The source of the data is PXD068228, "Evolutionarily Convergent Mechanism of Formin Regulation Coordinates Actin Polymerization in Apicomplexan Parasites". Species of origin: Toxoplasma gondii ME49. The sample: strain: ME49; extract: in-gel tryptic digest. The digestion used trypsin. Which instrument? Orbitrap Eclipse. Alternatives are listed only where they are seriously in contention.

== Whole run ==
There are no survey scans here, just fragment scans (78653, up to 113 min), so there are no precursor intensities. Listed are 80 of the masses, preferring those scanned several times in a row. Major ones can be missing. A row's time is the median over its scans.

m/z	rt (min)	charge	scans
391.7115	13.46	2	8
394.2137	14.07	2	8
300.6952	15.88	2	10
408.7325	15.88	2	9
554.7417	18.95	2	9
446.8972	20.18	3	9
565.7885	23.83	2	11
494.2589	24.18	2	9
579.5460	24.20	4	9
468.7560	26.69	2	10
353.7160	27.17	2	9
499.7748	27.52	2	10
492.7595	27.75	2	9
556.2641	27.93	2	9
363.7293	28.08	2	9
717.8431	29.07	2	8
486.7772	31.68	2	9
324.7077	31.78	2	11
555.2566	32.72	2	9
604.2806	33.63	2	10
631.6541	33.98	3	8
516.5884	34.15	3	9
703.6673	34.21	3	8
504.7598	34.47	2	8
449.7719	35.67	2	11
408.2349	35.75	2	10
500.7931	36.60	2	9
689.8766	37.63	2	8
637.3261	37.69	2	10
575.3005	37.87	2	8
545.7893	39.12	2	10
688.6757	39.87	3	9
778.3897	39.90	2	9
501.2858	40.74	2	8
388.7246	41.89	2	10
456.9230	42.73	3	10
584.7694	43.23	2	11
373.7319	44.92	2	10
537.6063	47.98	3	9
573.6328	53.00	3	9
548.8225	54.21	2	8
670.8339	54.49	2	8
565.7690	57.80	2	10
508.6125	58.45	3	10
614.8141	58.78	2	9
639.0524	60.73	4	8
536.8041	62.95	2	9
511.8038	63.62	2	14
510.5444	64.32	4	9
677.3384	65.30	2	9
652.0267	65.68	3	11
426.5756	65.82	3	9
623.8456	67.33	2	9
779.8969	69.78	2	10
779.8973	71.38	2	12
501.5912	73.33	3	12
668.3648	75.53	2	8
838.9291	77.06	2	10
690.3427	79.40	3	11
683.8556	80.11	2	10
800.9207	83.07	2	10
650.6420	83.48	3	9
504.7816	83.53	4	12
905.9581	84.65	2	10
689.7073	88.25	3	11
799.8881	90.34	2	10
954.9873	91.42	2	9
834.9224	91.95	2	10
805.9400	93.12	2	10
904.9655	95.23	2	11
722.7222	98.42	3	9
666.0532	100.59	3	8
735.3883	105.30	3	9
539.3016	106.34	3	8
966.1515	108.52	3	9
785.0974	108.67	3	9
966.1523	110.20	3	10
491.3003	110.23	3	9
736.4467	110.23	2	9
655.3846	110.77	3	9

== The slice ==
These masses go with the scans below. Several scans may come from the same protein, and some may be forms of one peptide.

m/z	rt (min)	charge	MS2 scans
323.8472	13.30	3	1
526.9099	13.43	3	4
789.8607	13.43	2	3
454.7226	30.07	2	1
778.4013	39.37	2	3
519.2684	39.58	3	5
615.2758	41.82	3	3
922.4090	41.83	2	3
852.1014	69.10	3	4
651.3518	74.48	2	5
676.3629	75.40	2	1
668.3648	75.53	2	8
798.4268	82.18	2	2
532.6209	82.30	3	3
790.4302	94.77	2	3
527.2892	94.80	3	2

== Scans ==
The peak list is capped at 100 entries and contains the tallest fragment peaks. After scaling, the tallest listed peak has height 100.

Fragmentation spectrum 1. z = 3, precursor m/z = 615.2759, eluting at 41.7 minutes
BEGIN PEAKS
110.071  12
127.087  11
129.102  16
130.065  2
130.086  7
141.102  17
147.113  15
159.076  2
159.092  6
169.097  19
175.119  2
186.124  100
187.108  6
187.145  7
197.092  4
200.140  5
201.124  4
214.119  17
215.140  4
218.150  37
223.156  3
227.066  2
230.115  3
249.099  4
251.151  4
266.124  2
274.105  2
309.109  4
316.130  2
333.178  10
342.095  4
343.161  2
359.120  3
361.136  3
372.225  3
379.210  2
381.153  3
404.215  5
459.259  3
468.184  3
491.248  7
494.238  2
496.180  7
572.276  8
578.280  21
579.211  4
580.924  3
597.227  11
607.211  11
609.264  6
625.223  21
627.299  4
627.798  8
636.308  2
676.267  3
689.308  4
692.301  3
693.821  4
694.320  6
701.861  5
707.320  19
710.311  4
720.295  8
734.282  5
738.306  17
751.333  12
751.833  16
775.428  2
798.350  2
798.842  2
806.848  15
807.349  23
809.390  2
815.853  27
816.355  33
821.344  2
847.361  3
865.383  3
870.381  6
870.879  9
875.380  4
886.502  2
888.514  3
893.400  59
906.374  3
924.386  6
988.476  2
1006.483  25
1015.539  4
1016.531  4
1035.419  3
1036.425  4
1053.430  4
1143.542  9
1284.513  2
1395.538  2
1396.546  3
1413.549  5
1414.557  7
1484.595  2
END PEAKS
Sequences that fit:
* NVEDDQHIWESSADAK [high, 99%]
Annotated peaks: 186.12 (a2) | 893.40 (y8) | 218.15 (y2) | 816.36 (y14++ iso1) | 815.85 (y14++) | 1006.48 (y9) | 807.35 (y14-H2O++ iso1) | 578.28 (y6) | 707.32 (y7) | 214.12 (b2) | 751.83 (y13++ iso1) | 129.10 (y1-H2O) | 806.85 (y14-H2O++) | 147.11 (y1) | 110.07 (imm H) | 751.33 (y13++) | 333.18 (y3) | 1143.54 (y10) | 627.80 (y11-NH3++) | 572.28 (y10++) | 496.18 (internal-DDQH) | 491.25 (y5) | 130.09 (y1-NH3) | 694.32 (y12++ iso1) | 159.09 (imm W) | 404.22 (y4) | 200.14 (y2-H2O) | 627.30 (y11-H2O++) | 201.12 (y2-NH3) | 693.82 (y12++) | 689.31 (y7-H2O) | 251.15 (internal-HI) | 197.09 (b2-NH3) | 361.14 (internal-SSAD) | 223.16 (internal-HI-CO) | 381.15 (internal-DQH) | 359.12 (internal-DDQ) | 865.38 (y15++) | 266.12 (internal-QH) | 379.21 (internal-QHI) | 274.11 (internal-SAD) | 494.24 (internal-DQHI) | 636.31 (y11++) | 159.08 (internal-SA) | 343.16 (b3) | 988.48 (y9-H2O) | 316.13 (internal-WE)
Probable co-eluting peptide: TLESQVLSPQK (2+, m/z 615.34): 215.14 (b2) | 372.23 (y3) | 459.26 (y4) | 886.50 (y8) | 1015.54 (y9)

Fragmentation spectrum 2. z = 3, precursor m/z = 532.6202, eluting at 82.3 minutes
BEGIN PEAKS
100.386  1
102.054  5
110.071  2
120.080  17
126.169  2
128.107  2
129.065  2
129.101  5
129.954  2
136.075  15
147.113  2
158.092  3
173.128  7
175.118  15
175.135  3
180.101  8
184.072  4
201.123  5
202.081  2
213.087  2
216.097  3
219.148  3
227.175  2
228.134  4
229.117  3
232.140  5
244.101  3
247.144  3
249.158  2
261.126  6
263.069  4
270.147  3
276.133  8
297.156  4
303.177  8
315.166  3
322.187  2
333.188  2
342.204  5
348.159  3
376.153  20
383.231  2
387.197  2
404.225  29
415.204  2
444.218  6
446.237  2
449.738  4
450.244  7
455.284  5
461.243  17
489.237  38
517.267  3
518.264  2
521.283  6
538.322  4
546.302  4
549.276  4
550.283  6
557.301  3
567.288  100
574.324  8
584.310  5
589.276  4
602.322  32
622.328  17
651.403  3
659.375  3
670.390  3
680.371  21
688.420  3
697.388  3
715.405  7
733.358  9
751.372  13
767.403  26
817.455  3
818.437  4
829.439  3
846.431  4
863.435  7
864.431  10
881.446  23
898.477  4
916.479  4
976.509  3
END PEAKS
Sequences that fit:
* LM(ox)DIIINSLYTQR [high, 99%]
Annotated peaks: 567.29 (y4) | 489.24 (b4) | 602.32 (b5) | 404.23 (y3) | 767.40 (y6) | 881.45 (y7) | 680.37 (y5) | 376.15 (b3) | 461.24 (a4) | 136.08 (imm Y) | 175.12 (y1) | 574.32 (a5) | 303.18 (y2) | 715.41 (b6) | 173.13 (internal-SL-CO) | 863.44 (y7-H2O) | 261.13 (b2) | 584.31 (b5-H2O) | 201.12 (internal-SL) | 342.20 (internal-DII) | 455.28 (internal-DIII) | 184.07 (internal-NS-H2O) | 916.48 (b8) | 549.28 (y4-H2O) | 898.48 (b8-H2O) | 263.07 (internal-M(ox)D) | 538.32 (b5-CH4SO) | 228.13 (internal-IN) | 297.16 (internal-INS-H2O) | 651.40 (b6-CH4SO) | 229.12 (internal-DI) | 158.09 (y1-NH3) | 315.17 (internal-INS) | 348.16 (a3) | 697.39 (b6-H2O) | 387.20 (y3-NH3) | 227.18 (internal-II) | 202.08 (internal-NS)

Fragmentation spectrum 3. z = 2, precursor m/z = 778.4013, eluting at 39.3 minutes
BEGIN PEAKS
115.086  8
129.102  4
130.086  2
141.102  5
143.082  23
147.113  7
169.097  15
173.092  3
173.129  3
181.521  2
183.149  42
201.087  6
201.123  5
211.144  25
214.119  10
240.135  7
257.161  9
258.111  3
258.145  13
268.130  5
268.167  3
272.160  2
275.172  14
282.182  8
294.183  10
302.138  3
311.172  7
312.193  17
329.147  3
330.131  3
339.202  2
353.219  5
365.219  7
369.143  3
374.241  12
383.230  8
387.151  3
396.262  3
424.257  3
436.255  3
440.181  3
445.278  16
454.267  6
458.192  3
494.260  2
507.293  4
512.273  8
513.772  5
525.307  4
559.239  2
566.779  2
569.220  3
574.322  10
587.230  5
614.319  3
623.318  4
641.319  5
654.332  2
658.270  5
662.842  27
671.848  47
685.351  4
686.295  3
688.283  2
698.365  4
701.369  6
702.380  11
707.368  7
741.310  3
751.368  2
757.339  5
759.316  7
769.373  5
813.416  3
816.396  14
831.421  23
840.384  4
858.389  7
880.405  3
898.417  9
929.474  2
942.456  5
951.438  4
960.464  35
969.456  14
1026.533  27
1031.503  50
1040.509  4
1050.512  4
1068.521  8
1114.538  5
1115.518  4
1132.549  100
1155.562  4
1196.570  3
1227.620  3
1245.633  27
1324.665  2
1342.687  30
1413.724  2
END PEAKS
Sequences that fit:
* AAAPLTAEEQEAVQK [high, 99%]
Annotated peaks: 1132.55 (y10) | 1031.50 (y9) | 671.85 (y12++) | 183.15 (internal-PL-CO) | 960.46 (y8) | 1342.69 (y12) | 662.84 (y12-H2O++) | 1245.63 (y11) | 211.14 (internal-PL) | 831.42 (y7) | 143.08 (b2) | 312.19 (internal-PLT) | 445.28 (y4) | 169.10 (internal-AP) | 275.17 (y2) | 258.15 (y2-NH3) | 374.24 (y3) | 702.38 (y6) | 574.32 (y5) | 214.12 (b3) | 294.18 (internal-PLT-H2O) | 257.16 (y2-H2O) | 512.27 (internal-PLTAE) | 383.23 (internal-APLT) | 282.18 (internal-APL) | 115.09 (a2) | 707.37 (y13++) | 147.11 (y1) | 240.14 (internal-AAP) | 311.17 (b4) | 201.09 (internal-AE) | 641.32 (internal-PLTAEE) | 141.10 (internal-AP-CO) | 942.46 (y8-H2O) | 1114.54 (y10-H2O) | 353.22 (internal-AAPL) | 525.31 (b6) | 685.35 (y6-NH3) | 623.32 (y11++) | 129.10 (y1-H2O) | 1115.52 (y10-NH3) | 507.29 (b6-H2O) | 698.37 (y13-H2O++) | 173.09 (internal-TA) | 614.32 (y11-H2O++) | 813.42 (y7-H2O) | 330.13 (internal-AEE) | 458.19 (internal-AEEQ) | 387.15 (internal-EEQ) | 258.11 (internal-EQ) | 424.26 (b5) | 396.26 (a5) | 369.14 (internal-EEQ-H2O) | 1227.62 (y11-H2O) | 329.15 (internal-QEA) | 566.78 (y10++) | 130.09 (y1-NH3) | 1413.72 (y13)
Probable co-eluting peptide: SLAEEPLDGQQAAAR (2+, m/z 778.39): 201.12 (b2) | 272.16 (b3) | 701.37 (y7) | 816.40 (y8) | 1026.53 (y10)

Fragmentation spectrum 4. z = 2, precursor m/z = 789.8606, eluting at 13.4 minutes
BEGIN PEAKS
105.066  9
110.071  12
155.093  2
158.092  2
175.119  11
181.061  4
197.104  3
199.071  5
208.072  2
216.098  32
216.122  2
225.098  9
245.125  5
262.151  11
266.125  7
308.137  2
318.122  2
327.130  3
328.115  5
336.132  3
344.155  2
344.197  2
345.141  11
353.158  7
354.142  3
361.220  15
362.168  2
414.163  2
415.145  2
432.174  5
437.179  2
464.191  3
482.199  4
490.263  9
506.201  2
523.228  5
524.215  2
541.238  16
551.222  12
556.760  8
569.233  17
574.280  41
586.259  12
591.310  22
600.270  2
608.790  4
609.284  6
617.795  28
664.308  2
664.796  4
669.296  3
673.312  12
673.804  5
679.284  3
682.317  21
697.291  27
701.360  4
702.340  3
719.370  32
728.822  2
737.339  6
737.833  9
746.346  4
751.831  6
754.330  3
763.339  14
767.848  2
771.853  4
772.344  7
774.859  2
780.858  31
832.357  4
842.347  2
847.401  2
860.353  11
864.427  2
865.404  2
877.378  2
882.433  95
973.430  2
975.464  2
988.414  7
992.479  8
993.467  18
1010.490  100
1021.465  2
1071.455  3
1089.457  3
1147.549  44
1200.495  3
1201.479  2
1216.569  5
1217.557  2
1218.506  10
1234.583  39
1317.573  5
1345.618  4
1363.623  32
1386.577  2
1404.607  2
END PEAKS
Sequences that fit:
* SQESHQYQTEVSR [high, 99%]
Annotated peaks: 1010.49 (y8) | 882.43 (y7) | 1147.55 (y9) | 574.28 (y9++) | 1234.58 (y10) | 216.10 (b2) | 1363.62 (y11) | 719.37 (y6) | 780.86 (parent-H2O++) | 617.80 (y10++) | 697.29 (b6) | 591.31 (y5) | 682.32 (y11++) | 993.47 (y8-NH3) | 569.23 (b5) | 541.24 (a5) | 361.22 (y3) | 110.07 (imm H) | 673.31 (y11-H2O++) | 551.22 (b5-H2O) | 345.14 (b3) | 262.15 (y2) | 860.35 (b7) | 175.12 (y1) | 1218.51 (b10) | 225.10 (internal-SH) | 490.26 (y4) | 737.83 (y12-NH3++) | 992.48 (y8-H2O) | 266.13 (internal-HQ) | 988.41 (b8) | 353.16 (internal-SHQ) | 609.28 (y10-NH3++) | 737.34 (y12-H2O++) | 1317.57 (b11) | 1216.57 (y10-H2O) | 673.80 (y11-NH3++) | 328.12 (b3-NH3) | 245.13 (y2-NH3) | 199.07 (b2-NH3) | 432.17 (b4) | 608.79 (y10-H2O++) | 1345.62 (y11-H2O) | 746.35 (y12++) | 701.36 (y6-H2O) | 832.36 (a7) | 482.20 (internal-QESH) | 1071.46 (b9-H2O) | 336.13 (internal-ESH-H2O) | 669.30 (a6) | 197.10 (internal-SH-CO) | 702.34 (y6-NH3) | 1200.50 (b10-H2O) | 679.28 (b6-H2O) | 1089.46 (b9) | 327.13 (b3-H2O) | 354.14 (internal-ESH) | 415.15 (b4-NH3) | 842.35 (b7-H2O) | 158.09 (y1-NH3) | 864.43 (y7-H2O) | 1404.61 (b12) | 865.40 (y7-NH3) | 414.16 (b4-H2O) | 344.20 (y3-NH3) | 1217.56 (y10-NH3) | 1201.48 (b10-NH3)

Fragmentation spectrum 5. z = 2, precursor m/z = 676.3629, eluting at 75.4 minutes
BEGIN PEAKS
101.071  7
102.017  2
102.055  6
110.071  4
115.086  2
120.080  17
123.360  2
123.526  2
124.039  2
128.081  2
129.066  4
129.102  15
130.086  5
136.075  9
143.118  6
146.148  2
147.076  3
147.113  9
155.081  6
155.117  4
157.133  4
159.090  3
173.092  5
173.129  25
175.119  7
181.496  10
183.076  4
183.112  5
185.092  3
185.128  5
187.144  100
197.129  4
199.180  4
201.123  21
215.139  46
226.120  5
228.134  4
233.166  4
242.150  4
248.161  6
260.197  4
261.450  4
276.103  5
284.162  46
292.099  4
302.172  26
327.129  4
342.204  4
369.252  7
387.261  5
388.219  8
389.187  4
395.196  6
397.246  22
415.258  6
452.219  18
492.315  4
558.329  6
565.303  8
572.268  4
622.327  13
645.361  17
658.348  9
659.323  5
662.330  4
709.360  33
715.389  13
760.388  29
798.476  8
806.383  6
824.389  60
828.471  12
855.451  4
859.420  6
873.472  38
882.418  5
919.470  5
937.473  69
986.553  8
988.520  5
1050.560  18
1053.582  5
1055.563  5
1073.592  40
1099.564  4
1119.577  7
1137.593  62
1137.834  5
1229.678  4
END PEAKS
Sequences that fit:
* TLSIIDSGIGM(ox)TK [high, 99%]
Annotated peaks: 187.14 (a2) | 937.47 (y9) | 1137.59 (y11) | 824.39 (y8) | 284.16 (b3-H2O) | 215.14 (b2) | 1073.59 (y11-CH4SO) | 873.47 (y9-CH4SO) | 709.36 (y7) | 760.39 (y8-CH4SO) | 302.17 (b3) | 173.13 (internal-LS-CO) | 397.25 (b4-H2O) | 201.12 (internal-LS) | 452.22 (y4) | 1050.56 (y10) | 645.36 (y7-CH4SO) | 129.10 (y1-H2O) | 622.33 (y6) | 147.11 (y1) | 388.22 (y4-CH4SO) | 986.55 (y10-CH4SO) | 565.30 (y5) | 1119.58 (y11-H2O) | 806.38 (y8-H2O) | 248.16 (y2) | 558.33 (y6-CH4SO) | 415.26 (b4) | 395.20 (y3) | 387.26 (a4) | 919.47 (y9-H2O) | 130.09 (y1-NH3) | 183.11 (internal-LS-H2O) | 197.13 (b2-H2O) | 228.13 (internal-GIG) | 342.20 (internal-IID)

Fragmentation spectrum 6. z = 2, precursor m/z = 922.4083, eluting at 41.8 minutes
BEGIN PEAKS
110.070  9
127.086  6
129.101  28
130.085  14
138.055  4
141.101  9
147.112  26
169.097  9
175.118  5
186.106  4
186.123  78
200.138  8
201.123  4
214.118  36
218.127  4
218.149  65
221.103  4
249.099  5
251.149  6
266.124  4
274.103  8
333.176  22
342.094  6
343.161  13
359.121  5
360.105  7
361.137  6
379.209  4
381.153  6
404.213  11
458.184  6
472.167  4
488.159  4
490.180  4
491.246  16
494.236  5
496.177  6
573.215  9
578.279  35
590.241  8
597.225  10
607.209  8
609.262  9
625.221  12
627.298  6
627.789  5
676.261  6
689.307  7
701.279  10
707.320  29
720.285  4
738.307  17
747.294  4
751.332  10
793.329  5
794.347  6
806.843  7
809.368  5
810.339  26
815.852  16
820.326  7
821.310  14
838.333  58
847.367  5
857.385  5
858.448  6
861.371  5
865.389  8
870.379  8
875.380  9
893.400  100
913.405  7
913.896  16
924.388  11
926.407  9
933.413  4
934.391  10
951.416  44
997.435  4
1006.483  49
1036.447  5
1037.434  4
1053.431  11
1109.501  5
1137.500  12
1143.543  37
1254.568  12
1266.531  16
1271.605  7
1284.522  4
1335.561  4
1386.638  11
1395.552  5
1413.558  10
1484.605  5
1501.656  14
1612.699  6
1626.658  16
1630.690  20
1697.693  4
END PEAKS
The same neutral mass as scan 1, in a different charge state and at about the same time. Recurring here: that scan's y6, y7, y8, y9, y10, y13++, y14++ and y15++.
Sequences that fit:
* NVEDDQHIWESSADAK [high, 99%]
Annotated peaks: 893.40 (y8) | 186.12 (a2) | 218.15 (y2) | 838.33 (b7) | 1006.48 (y9) | 951.42 (b8) | 1143.54 (y10) | 214.12 (b2) | 578.28 (y6) | 707.32 (y7) | 129.10 (y1-H2O) | 810.34 (a7) | 147.11 (y1) | 333.18 (y3) | 1630.69 (y14) | 913.90 (parent-NH3++) | 1266.53 (b10) | 815.85 (y14++) | 491.25 (y5) | 1626.66 (b14) | 130.09 (y1-NH3) | 821.31 (b7-NH3) | 1501.66 (y13) | 343.16 (b3) | 1137.50 (b9) | 1254.57 (y11-NH3) | 404.21 (y4) | 1386.64 (y12) | 751.33 (y13++) | 701.28 (b6) | 934.39 (b8-NH3) | 875.38 (y8-H2O) | 110.07 (imm H) | 573.22 (b5) | 274.10 (internal-SAD) | 200.14 (y2-H2O) | 865.39 (y15++) | 820.33 (b7-H2O) | 360.11 (internal-EDD) | 1271.61 (y11) | 806.84 (y14-H2O++) | 913.41 (parent-H2O++) | 689.31 (y7-H2O) | 496.18 (internal-DDQH) | 251.15 (internal-HI) | 381.15 (internal-DQH) | 1612.70 (y14-H2O) | 342.09 (internal-EDD-H2O) | 361.14 (internal-SSAD) | 458.18 (b4) | 627.30 (y11-H2O++) | 1109.50 (a9) | 359.12 (internal-DDQ) | 494.24 (internal-DQHI) | 627.79 (y11-NH3++) | 488.16 (internal-EDDQ) | 379.21 (internal-QHI) | 1697.69 (b15) | 201.12 (y2-NH3) | 1335.56 (b11-H2O) | 266.12 (internal-QH) | 933.41 (b8-H2O)

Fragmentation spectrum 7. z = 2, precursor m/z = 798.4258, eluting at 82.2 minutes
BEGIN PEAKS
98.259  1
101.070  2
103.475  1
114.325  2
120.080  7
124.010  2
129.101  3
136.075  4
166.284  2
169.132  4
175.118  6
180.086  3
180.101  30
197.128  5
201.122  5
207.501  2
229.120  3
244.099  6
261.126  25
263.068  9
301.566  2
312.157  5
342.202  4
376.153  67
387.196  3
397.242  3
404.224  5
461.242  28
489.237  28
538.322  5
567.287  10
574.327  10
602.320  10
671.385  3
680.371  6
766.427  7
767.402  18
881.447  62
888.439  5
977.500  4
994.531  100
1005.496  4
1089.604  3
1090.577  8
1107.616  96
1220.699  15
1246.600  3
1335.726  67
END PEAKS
The same neutral mass as scan 2, in a different charge state and at about the same time. The peaks in common include that scan's b4, b5, y1, y3, y4, y5, y6 and y7.
Sequences that fit:
* LM(ox)DIIINSLYTQR [high, 99%]
Annotated peaks: 994.53 (y8) | 1107.62 (y9) | 376.15 (b3) | 1335.73 (y11) | 881.45 (y7) | 461.24 (a4) | 489.24 (b4) | 261.13 (b2) | 767.40 (y6) | 1220.70 (y10) | 602.32 (b5) | 574.33 (a5) | 567.29 (y4) | 263.07 (internal-M(ox)D) | 766.43 (parent-CH4SO++) | 680.37 (y5) | 175.12 (y1) | 312.16 (b3-CH4SO) | 404.22 (y3) | 201.12 (internal-SL) | 197.13 (b2-CH4SO) | 538.32 (b5-CH4SO) | 136.08 (imm Y) | 342.20 (internal-DII) | 977.50 (y8-NH3) | 1089.60 (y9-H2O) | 229.12 (internal-DI) | 387.20 (y3-NH3) | 101.07 (imm Q)

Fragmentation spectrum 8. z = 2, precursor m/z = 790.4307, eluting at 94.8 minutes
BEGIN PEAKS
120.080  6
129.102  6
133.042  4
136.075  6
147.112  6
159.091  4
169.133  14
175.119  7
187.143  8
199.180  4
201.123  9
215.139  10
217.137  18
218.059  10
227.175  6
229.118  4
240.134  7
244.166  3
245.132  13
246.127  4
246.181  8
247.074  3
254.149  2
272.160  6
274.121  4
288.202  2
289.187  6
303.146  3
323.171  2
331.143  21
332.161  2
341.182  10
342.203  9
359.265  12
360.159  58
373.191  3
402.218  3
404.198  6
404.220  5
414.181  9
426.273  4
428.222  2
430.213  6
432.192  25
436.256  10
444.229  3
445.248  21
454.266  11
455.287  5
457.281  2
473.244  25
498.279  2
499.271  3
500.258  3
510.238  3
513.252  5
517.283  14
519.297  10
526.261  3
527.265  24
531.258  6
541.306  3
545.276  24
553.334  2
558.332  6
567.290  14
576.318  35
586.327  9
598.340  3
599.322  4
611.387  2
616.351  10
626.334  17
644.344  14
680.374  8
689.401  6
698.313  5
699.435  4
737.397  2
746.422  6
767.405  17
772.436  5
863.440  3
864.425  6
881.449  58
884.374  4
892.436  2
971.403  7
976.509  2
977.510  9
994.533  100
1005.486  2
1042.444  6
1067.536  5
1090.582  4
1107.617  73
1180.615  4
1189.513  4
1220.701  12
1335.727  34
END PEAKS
Compared with scan 7, the neutral mass is about 15.99 Da lighter. The peaks in common include that scan's y4, y5, y6, y7, y8, y9, y10 and y11. Moved by the same mass: scan 7's b2 to 245.13, b3 to 360.16, b4 to 473.24, b5 to 586.33.
Sequences that fit:
* LMDIIINSLYTQR [high, 99%]
Annotated peaks: 994.53 (y8) | 1107.62 (y9) | 881.45 (y7) | 360.16 (b3) | 1335.73 (y11) | 473.24 (b4) | 445.25 (a4) | 217.14 (a2) | 767.41 (y6) | 567.29 (y4) | 245.13 (b2) | 1220.70 (y10) | 586.33 (b5) | 342.20 (internal-DII) | 977.51 (y8-NH3) | 201.12 (internal-SL) | 680.37 (y5) | 175.12 (y1) | 864.43 (y7-NH3) | 227.18 (internal-II) | 558.33 (a5) | 136.08 (imm Y) | 455.29 (internal-DIII) | 1090.58 (y9-NH3) | 229.12 (internal-DI) | 199.18 (internal-II-CO) | 247.07 (internal-MD) | 863.44 (y7-H2O) | 332.16 (a3)

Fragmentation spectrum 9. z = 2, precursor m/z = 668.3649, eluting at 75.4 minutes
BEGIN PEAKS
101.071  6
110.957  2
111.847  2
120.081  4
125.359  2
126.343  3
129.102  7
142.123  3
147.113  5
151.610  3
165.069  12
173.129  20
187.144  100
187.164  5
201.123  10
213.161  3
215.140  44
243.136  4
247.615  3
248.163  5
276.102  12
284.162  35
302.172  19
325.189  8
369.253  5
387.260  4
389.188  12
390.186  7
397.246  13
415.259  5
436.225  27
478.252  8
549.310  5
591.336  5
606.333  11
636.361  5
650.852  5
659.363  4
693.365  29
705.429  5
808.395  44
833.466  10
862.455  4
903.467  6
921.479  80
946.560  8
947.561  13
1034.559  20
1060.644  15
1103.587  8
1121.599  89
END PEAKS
Compared with scan 5, the neutral mass is about 16.00 Da lighter. Recurring here: that scan's b2, b3, b4, y1 and y2. Moved by the same mass: scan 5's y4 to 436.23, y5 to 549.31, y6 to 606.33, y7 to 693.37, y8 to 808.40.
Sequences that fit:
* TLSIIDSGIGMTK [high, 99%]
Annotated peaks: 187.14 (a2) | 1121.60 (y11) | 921.48 (y9) | 808.40 (y8) | 215.14 (b2) | 284.16 (b3-H2O) | 693.37 (y7) | 436.23 (y4) | 173.13 (internal-LS-CO) | 1034.56 (y10) | 302.17 (b3) | 397.25 (b4-H2O) | 606.33 (y6) | 201.12 (internal-LS) | 1103.59 (y11-H2O) | 129.10 (y1-H2O) | 903.47 (y9-H2O) | 248.16 (y2) | 549.31 (y5) | 415.26 (b4) | 147.11 (y1) | 659.36 (parent-H2O++) | 387.26 (a4)

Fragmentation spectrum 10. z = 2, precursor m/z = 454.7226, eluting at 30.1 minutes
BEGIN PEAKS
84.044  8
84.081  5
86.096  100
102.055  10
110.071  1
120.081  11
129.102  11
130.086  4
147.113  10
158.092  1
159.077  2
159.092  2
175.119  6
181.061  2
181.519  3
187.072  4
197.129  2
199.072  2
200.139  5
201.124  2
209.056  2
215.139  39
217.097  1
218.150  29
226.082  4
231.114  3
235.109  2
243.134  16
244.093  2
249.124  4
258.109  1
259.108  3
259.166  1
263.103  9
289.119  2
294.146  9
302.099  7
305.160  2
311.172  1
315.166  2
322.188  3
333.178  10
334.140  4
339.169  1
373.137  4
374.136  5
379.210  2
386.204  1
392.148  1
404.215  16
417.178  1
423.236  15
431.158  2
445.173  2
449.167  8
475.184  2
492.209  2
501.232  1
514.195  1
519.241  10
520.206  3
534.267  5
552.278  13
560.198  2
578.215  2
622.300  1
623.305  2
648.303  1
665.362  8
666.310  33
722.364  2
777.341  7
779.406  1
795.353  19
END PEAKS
Sequences that fit:
* IEFDADAK [high, 99%]
Annotated peaks: 86.10 (imm L/I) | 215.14 (a2) | 666.31 (y6) | 218.15 (y2) | 795.35 (y7) | 404.22 (y4) | 243.13 (b2) | 120.08 (imm F) | 129.10 (y1-H2O) | 333.18 (y3) | 102.06 (imm E) | 519.24 (y5) | 147.11 (y1) | 263.10 (internal-FD) | 84.04 (imm E-H2O) | 449.17 (internal-FDAD) | 302.10 (internal-DAD) | 777.34 (y7-H2O) | 374.14 (internal-EFD-H2O) | 84.08 (imm K-NH3) | 200.14 (y2-H2O) | 373.14 (internal-DADA) | 130.09 (y1-NH3) | 334.14 (internal-FDA) | 187.07 (internal-DA) | 235.11 (internal-FD-CO) | 315.17 (y3-H2O) | 159.08 (internal-DA-CO) | 201.12 (y2-NH3) | 648.30 (y6-H2O) | 392.15 (internal-EFD) | 386.20 (y4-H2O) | 258.11 (internal-ADA) | 501.23 (y5-H2O)

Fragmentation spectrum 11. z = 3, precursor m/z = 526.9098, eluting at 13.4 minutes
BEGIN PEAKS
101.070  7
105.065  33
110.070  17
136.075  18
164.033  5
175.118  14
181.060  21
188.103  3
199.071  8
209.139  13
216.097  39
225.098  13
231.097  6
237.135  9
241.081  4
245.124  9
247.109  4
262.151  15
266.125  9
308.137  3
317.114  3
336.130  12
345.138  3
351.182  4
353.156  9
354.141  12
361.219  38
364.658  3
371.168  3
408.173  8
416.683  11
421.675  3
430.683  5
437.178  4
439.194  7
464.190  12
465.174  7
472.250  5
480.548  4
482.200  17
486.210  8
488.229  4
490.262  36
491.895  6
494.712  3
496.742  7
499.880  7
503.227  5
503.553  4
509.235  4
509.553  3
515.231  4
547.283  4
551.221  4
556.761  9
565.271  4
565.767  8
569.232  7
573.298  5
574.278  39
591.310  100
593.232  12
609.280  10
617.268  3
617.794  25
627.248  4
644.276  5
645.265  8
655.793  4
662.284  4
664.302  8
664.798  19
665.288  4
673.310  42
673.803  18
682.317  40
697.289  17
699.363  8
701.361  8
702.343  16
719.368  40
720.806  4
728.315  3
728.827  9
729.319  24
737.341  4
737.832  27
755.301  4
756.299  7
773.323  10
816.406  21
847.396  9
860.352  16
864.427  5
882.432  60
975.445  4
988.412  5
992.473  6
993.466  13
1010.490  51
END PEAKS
The same neutral mass as scan 4, at another charge and at about the same time. Shared peaks include that scan's y4, y5, y6, y7, y8, y9++, y10++ and y11++.
Sequences that fit:
* SQESHQYQTEVSR [high, 99%]
Annotated peaks: 591.31 (y5) | 882.43 (y7) | 1010.49 (y8) | 673.31 (y11-H2O++) | 682.32 (y11++) | 719.37 (y6) | 216.10 (b2) | 574.28 (y9++) | 361.22 (y3) | 490.26 (y4) | 737.83 (y12-NH3++) | 617.79 (y10++) | 673.80 (y11-NH3++) | 136.08 (imm Y) | 482.20 (internal-QESH) | 110.07 (imm H) | 697.29 (b6) | 860.35 (b7) | 702.34 (y6-NH3) | 262.15 (y2) | 175.12 (y1) | 225.10 (internal-SH) | 993.47 (y8-NH3) | 354.14 (internal-ESH) | 336.13 (internal-ESH-H2O) | 609.28 (y10-NH3++) | 266.13 (internal-HQ) | 245.12 (y2-NH3) | 353.16 (internal-SHQ) | 199.07 (b2-NH3) | 565.77 (y9-NH3++) | 701.36 (y6-H2O) | 496.74 (y8-H2O++) | 569.23 (b5) | 101.07 (imm Q) | 992.47 (y8-H2O) | 231.10 (internal-TE) | 472.25 (y4-H2O) | 864.43 (y7-H2O) | 988.41 (b8) | 573.30 (y5-H2O) | 430.68 (b7++) | 351.18 (y6-H2O++) | 737.34 (y12-H2O++) | 565.27 (y9-H2O++) | 551.22 (b5-H2O) | 494.71 (b8++) | 188.10 (a2) | 345.14 (b3) | 421.68 (b7-H2O++)

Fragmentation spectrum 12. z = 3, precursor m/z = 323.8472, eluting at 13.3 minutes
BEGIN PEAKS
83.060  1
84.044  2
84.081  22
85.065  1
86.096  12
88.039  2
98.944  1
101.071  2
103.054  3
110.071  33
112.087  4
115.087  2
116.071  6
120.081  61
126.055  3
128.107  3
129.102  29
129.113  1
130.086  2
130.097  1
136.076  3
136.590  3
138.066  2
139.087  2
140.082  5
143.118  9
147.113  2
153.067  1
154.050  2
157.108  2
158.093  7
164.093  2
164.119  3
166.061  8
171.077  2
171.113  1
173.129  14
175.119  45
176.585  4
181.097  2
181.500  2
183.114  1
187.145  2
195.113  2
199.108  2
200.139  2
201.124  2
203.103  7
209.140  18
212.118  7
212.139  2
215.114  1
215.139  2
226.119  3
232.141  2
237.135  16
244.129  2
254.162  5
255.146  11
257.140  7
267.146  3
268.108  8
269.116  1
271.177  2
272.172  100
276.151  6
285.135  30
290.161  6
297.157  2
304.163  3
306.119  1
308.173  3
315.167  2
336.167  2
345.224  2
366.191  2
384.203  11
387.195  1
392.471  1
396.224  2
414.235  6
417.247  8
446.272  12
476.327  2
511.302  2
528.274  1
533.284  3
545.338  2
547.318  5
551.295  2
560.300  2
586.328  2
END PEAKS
Sequences that fit:
* FHVAKDPR [fairly high, 95%]
Annotated peaks: 272.17 (y2) | 120.08 (imm F) | 175.12 (y1) | 110.07 (imm H) | 285.14 (b2) | 84.08 (imm K-NH3) | 209.14 (internal-HV-CO) | 237.14 (internal-HV) | 255.15 (y2-NH3) | 384.20 (b3) | 143.12 (internal-VA-CO) | 257.14 (a2) | 158.09 (y1-NH3) | 414.24 (internal-VAKD) | 254.16 (y2-H2O) | 112.09 (imm R-NH3) | 136.59 (y2++) | 308.17 (internal-HVA) | 315.17 (internal-AKD) | 586.33 (y5) | 88.04 (imm D) | 366.19 (b3-H2O) | 200.14 (internal-AK) | 244.13 (internal-KD) | 157.11 (y1-H2O) | 129.11 (imm R) | 171.11 (internal-VA) | 387.20 (y3)

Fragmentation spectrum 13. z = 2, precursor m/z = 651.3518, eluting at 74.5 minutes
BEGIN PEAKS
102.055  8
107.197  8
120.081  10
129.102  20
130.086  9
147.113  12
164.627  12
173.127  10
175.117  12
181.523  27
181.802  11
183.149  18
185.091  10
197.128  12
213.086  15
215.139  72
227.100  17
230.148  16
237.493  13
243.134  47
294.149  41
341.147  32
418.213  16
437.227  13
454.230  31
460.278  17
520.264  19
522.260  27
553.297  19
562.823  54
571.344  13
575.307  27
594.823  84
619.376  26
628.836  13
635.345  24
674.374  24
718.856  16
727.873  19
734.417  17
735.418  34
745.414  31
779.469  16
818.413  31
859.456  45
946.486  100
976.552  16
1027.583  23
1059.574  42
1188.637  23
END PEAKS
Sequences that fit:
* ELISNAVDALEK [high, 99%]
Annotated peaks: 946.49 (y9) | 215.14 (a2) | 243.13 (b2) | 859.46 (y8) | 1059.57 (y10) | 745.41 (y7) | 575.31 (y5) | 674.37 (y6) | 129.10 (y1-H2O) | 460.28 (y4) | 147.11 (y1) | 130.09 (y1-NH3) | 102.06 (a1)

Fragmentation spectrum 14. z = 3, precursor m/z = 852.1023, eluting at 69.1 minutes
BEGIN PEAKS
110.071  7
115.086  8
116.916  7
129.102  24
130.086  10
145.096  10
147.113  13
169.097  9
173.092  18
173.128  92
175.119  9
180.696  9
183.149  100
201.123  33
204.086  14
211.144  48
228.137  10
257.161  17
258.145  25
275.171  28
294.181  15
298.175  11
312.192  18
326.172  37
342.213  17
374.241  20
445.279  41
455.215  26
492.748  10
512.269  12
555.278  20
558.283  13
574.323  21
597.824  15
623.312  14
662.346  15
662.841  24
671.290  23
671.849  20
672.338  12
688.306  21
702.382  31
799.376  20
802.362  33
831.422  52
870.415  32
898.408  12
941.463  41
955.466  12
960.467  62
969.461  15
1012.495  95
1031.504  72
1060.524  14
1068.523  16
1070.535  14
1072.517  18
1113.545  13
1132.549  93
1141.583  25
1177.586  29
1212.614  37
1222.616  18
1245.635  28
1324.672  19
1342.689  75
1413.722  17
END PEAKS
Against scan 3, this peptide measures about 998.50 Da heavier. The peaks in common include that scan's y8, y9, y10, y11, y11++, y12, y12++ and y13. Shifted by that mass: that scan's b2 to 1141.58 (b11 here), b3 to 1212.61 (b12 here).
Sequences that fit:
* SLPIDESEKAAAPLTAEEQEAVQK [high, 99%]
Annotated peaks: 183.15 (internal-LP-CO) | 1132.55 (y10) | 173.13 (a2) | 1342.69 (y12) | 1031.50 (y9) | 960.47 (y8) | 831.42 (y7) | 211.14 (internal-LP) | 445.28 (y4) | 326.17 (internal-PID) | 1212.61 (b12) | 201.12 (b2) | 702.38 (y6) | 1177.59 (y22++) | 1245.64 (y11) | 275.17 (y2) | 455.22 (internal-PIDE) | 258.15 (y2-NH3) | 1141.58 (b11) | 662.84 (y12-H2O++) | 129.10 (y1-H2O) | 671.29 (internal-PIDESE) | 574.32 (y5) | 374.24 (y3) | 671.85 (y12++) | 1324.67 (y12-H2O) | 1072.52 (y20++) | 312.19 (internal-PLT) | 173.09 (internal-TA) | 1413.72 (y13) | 342.21 (internal-KAAA) | 257.16 (y2-H2O) | 294.18 (internal-PLT-H2O) | 1070.54 (b10) | 623.31 (y11++) | 147.11 (y1) | 512.27 (internal-PLTAE) | 298.18 (b3) | 130.09 (y1-NH3) | 228.14 (internal-VQ) | 145.10 (internal-TA-CO) | 169.10 (internal-AP)

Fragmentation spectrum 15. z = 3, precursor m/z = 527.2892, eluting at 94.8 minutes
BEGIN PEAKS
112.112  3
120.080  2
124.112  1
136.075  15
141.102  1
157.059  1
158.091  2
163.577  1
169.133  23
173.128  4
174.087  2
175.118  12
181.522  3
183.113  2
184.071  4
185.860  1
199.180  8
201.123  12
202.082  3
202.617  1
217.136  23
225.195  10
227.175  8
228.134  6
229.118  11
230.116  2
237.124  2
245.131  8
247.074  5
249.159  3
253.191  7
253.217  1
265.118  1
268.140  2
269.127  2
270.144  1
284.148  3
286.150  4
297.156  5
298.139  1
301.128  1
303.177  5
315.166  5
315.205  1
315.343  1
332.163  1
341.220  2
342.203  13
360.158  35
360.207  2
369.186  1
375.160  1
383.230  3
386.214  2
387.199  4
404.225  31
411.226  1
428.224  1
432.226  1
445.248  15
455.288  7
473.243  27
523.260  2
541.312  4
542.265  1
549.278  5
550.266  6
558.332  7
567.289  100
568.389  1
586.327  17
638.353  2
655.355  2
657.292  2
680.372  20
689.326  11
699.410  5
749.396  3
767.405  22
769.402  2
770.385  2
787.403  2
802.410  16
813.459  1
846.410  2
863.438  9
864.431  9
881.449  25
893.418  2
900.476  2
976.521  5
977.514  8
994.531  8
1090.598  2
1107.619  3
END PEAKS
Same neutral mass as scan 8, in a different charge state and at about the same time. Recurring here: that scan's b5, y1, y4, y5, y6, y7, y8 and y9.
Sequences that fit:
* LMDIIINSLYTQR [high, 99%]
Annotated peaks: 567.29 (y4) | 360.16 (b3) | 404.23 (y3) | 473.24 (b4) | 881.45 (y7) | 217.14 (a2) | 767.41 (y6) | 680.37 (y5) | 586.33 (b5) | 136.08 (imm Y) | 445.25 (a4) | 342.20 (internal-DII) | 201.12 (internal-SL) | 175.12 (y1) | 229.12 (internal-DI) | 863.44 (y7-H2O) | 245.13 (b2) | 994.53 (y8) | 199.18 (internal-II-CO) | 977.51 (y8-NH3) | 227.18 (internal-II) | 455.29 (internal-DIII) | 558.33 (a5) | 228.13 (internal-IN) | 550.27 (y4-NH3) | 297.16 (internal-INS-H2O) | 303.18 (y2) | 247.07 (internal-MD) | 549.28 (y4-H2O) | 699.41 (b6) | 976.52 (y8-H2O) | 315.17 (internal-INS) | 173.13 (internal-SL-CO) | 286.15 (y2-NH3) | 387.20 (y3-NH3) | 184.07 (internal-NS-H2O) | 1107.62 (y9) | 202.08 (internal-NS) | 284.15 (y4++) | 749.40 (y6-H2O) | 237.12 (internal-YT-CO) | 1090.60 (y9-NH3) | 183.11 (internal-SL-H2O) | 174.09 (internal-NS-CO) | 386.21 (y3-H2O) | 158.09 (y1-NH3) | 341.22 (internal-IIN) | 265.12 (internal-YT) | 813.46 (b7) | 432.23 (y7-H2O++) | 332.16 (a3) | 202.62 (y3++)

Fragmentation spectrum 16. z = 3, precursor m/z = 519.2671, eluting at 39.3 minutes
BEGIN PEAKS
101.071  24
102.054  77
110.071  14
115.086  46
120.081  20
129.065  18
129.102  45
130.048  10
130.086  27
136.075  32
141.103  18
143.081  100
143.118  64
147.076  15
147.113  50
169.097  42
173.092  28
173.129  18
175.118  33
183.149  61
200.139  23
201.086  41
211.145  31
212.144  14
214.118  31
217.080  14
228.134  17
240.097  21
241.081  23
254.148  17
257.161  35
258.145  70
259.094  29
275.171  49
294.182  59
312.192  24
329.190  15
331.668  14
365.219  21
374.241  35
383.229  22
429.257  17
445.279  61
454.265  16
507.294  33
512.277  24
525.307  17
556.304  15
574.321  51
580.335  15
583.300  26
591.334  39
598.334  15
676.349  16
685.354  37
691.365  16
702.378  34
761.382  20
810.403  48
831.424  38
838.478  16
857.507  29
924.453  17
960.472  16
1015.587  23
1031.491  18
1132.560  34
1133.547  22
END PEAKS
The same neutral mass as scan 3, in a different charge state and at about the same time. Shared peaks include scan 3's y3, y4, y5, y6, y7, y8, y9 and y10.
Sequences that fit:
* AAAPLTAEEQEAVQK [fairly high, 90%]
Annotated peaks: 143.08 (b2) | 102.05 (imm E) | 258.15 (y2-NH3) | 445.28 (y4) | 294.18 (internal-PLT-H2O) | 574.32 (y5) | 147.11 (y1) | 275.17 (y2) | 115.09 (a2) | 129.10 (y1-H2O) | 831.42 (y7) | 685.35 (y6-NH3) | 257.16 (y2-H2O) | 374.24 (y3) | 702.38 (y6) | 1132.56 (y10) | 507.29 (b6-H2O) | 214.12 (b3) | 130.09 (y1-NH3) | 312.19 (internal-PLT) | 101.07 (imm Q) | 383.23 (internal-APLT) | 1031.49 (y9) | 525.31 (b6) | 960.47 (y8) | 556.30 (y5-H2O)

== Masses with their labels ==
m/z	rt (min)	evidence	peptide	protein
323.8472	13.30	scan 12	FHVAKDPR	Heat shock protein 90, putative (A0A125YHZ8)
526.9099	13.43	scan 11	SQESHQYQTEVSR	Heat shock protein 90, putative (A0A125YHZ8)
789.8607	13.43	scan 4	SQESHQYQTEVSR	Heat shock protein 90, putative (A0A125YHZ8)
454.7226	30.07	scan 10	IEFDADAK	Heat shock protein 90, putative (A0A125YHZ8)
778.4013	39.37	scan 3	AAAPLTAEEQEAVQK	Heat shock protein 90, putative (A0A125YHZ8)
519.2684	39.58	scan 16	AAAPLTAEEQEAVQK	Heat shock protein 90, putative (A0A125YHZ8)
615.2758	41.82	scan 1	NVEDDQHIWESSADAK	Heat shock protein 90, putative (A0A125YHZ8)
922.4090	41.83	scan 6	NVEDDQHIWESSADAK	Heat shock protein 90, putative (A0A125YHZ8)
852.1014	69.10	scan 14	SLPIDESEKAAAPLTAEEQEAVQK	Heat shock protein 90, putative (A0A125YHZ8)
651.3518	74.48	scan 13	ELISNAVDALEK	Heat shock protein 90, putative (A0A125YHZ8)
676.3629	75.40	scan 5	TLSIIDSGIGM(ox)TK	Heat shock protein 90, putative (A0A125YHZ8)
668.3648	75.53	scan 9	TLSIIDSGIGMTK	Heat shock protein 90, putative (A0A125YHZ8)
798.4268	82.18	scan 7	LM(ox)DIIINSLYTQR	Heat shock protein 90, putative (A0A125YHZ8)
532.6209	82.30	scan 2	LM(ox)DIIINSLYTQR	Heat shock protein 90, putative (A0A125YHZ8)
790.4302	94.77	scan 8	LMDIIINSLYTQR	Heat shock protein 90, putative (A0A125YHZ8)
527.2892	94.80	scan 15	LMDIIINSLYTQR	Heat shock protein 90, putative (A0A125YHZ8)

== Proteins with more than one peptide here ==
- Scans 1, 2, 3, 4, 5, 6, 7, 8, 9, 10, 11, 12, 13, 14, 15 and 16: 9 peptides of Heat shock protein 90, putative (TGME49_244560, A0A125YHZ8). These scans cover residues 60-109, 115-126, 148-168 and 222-245 of its 847 residues.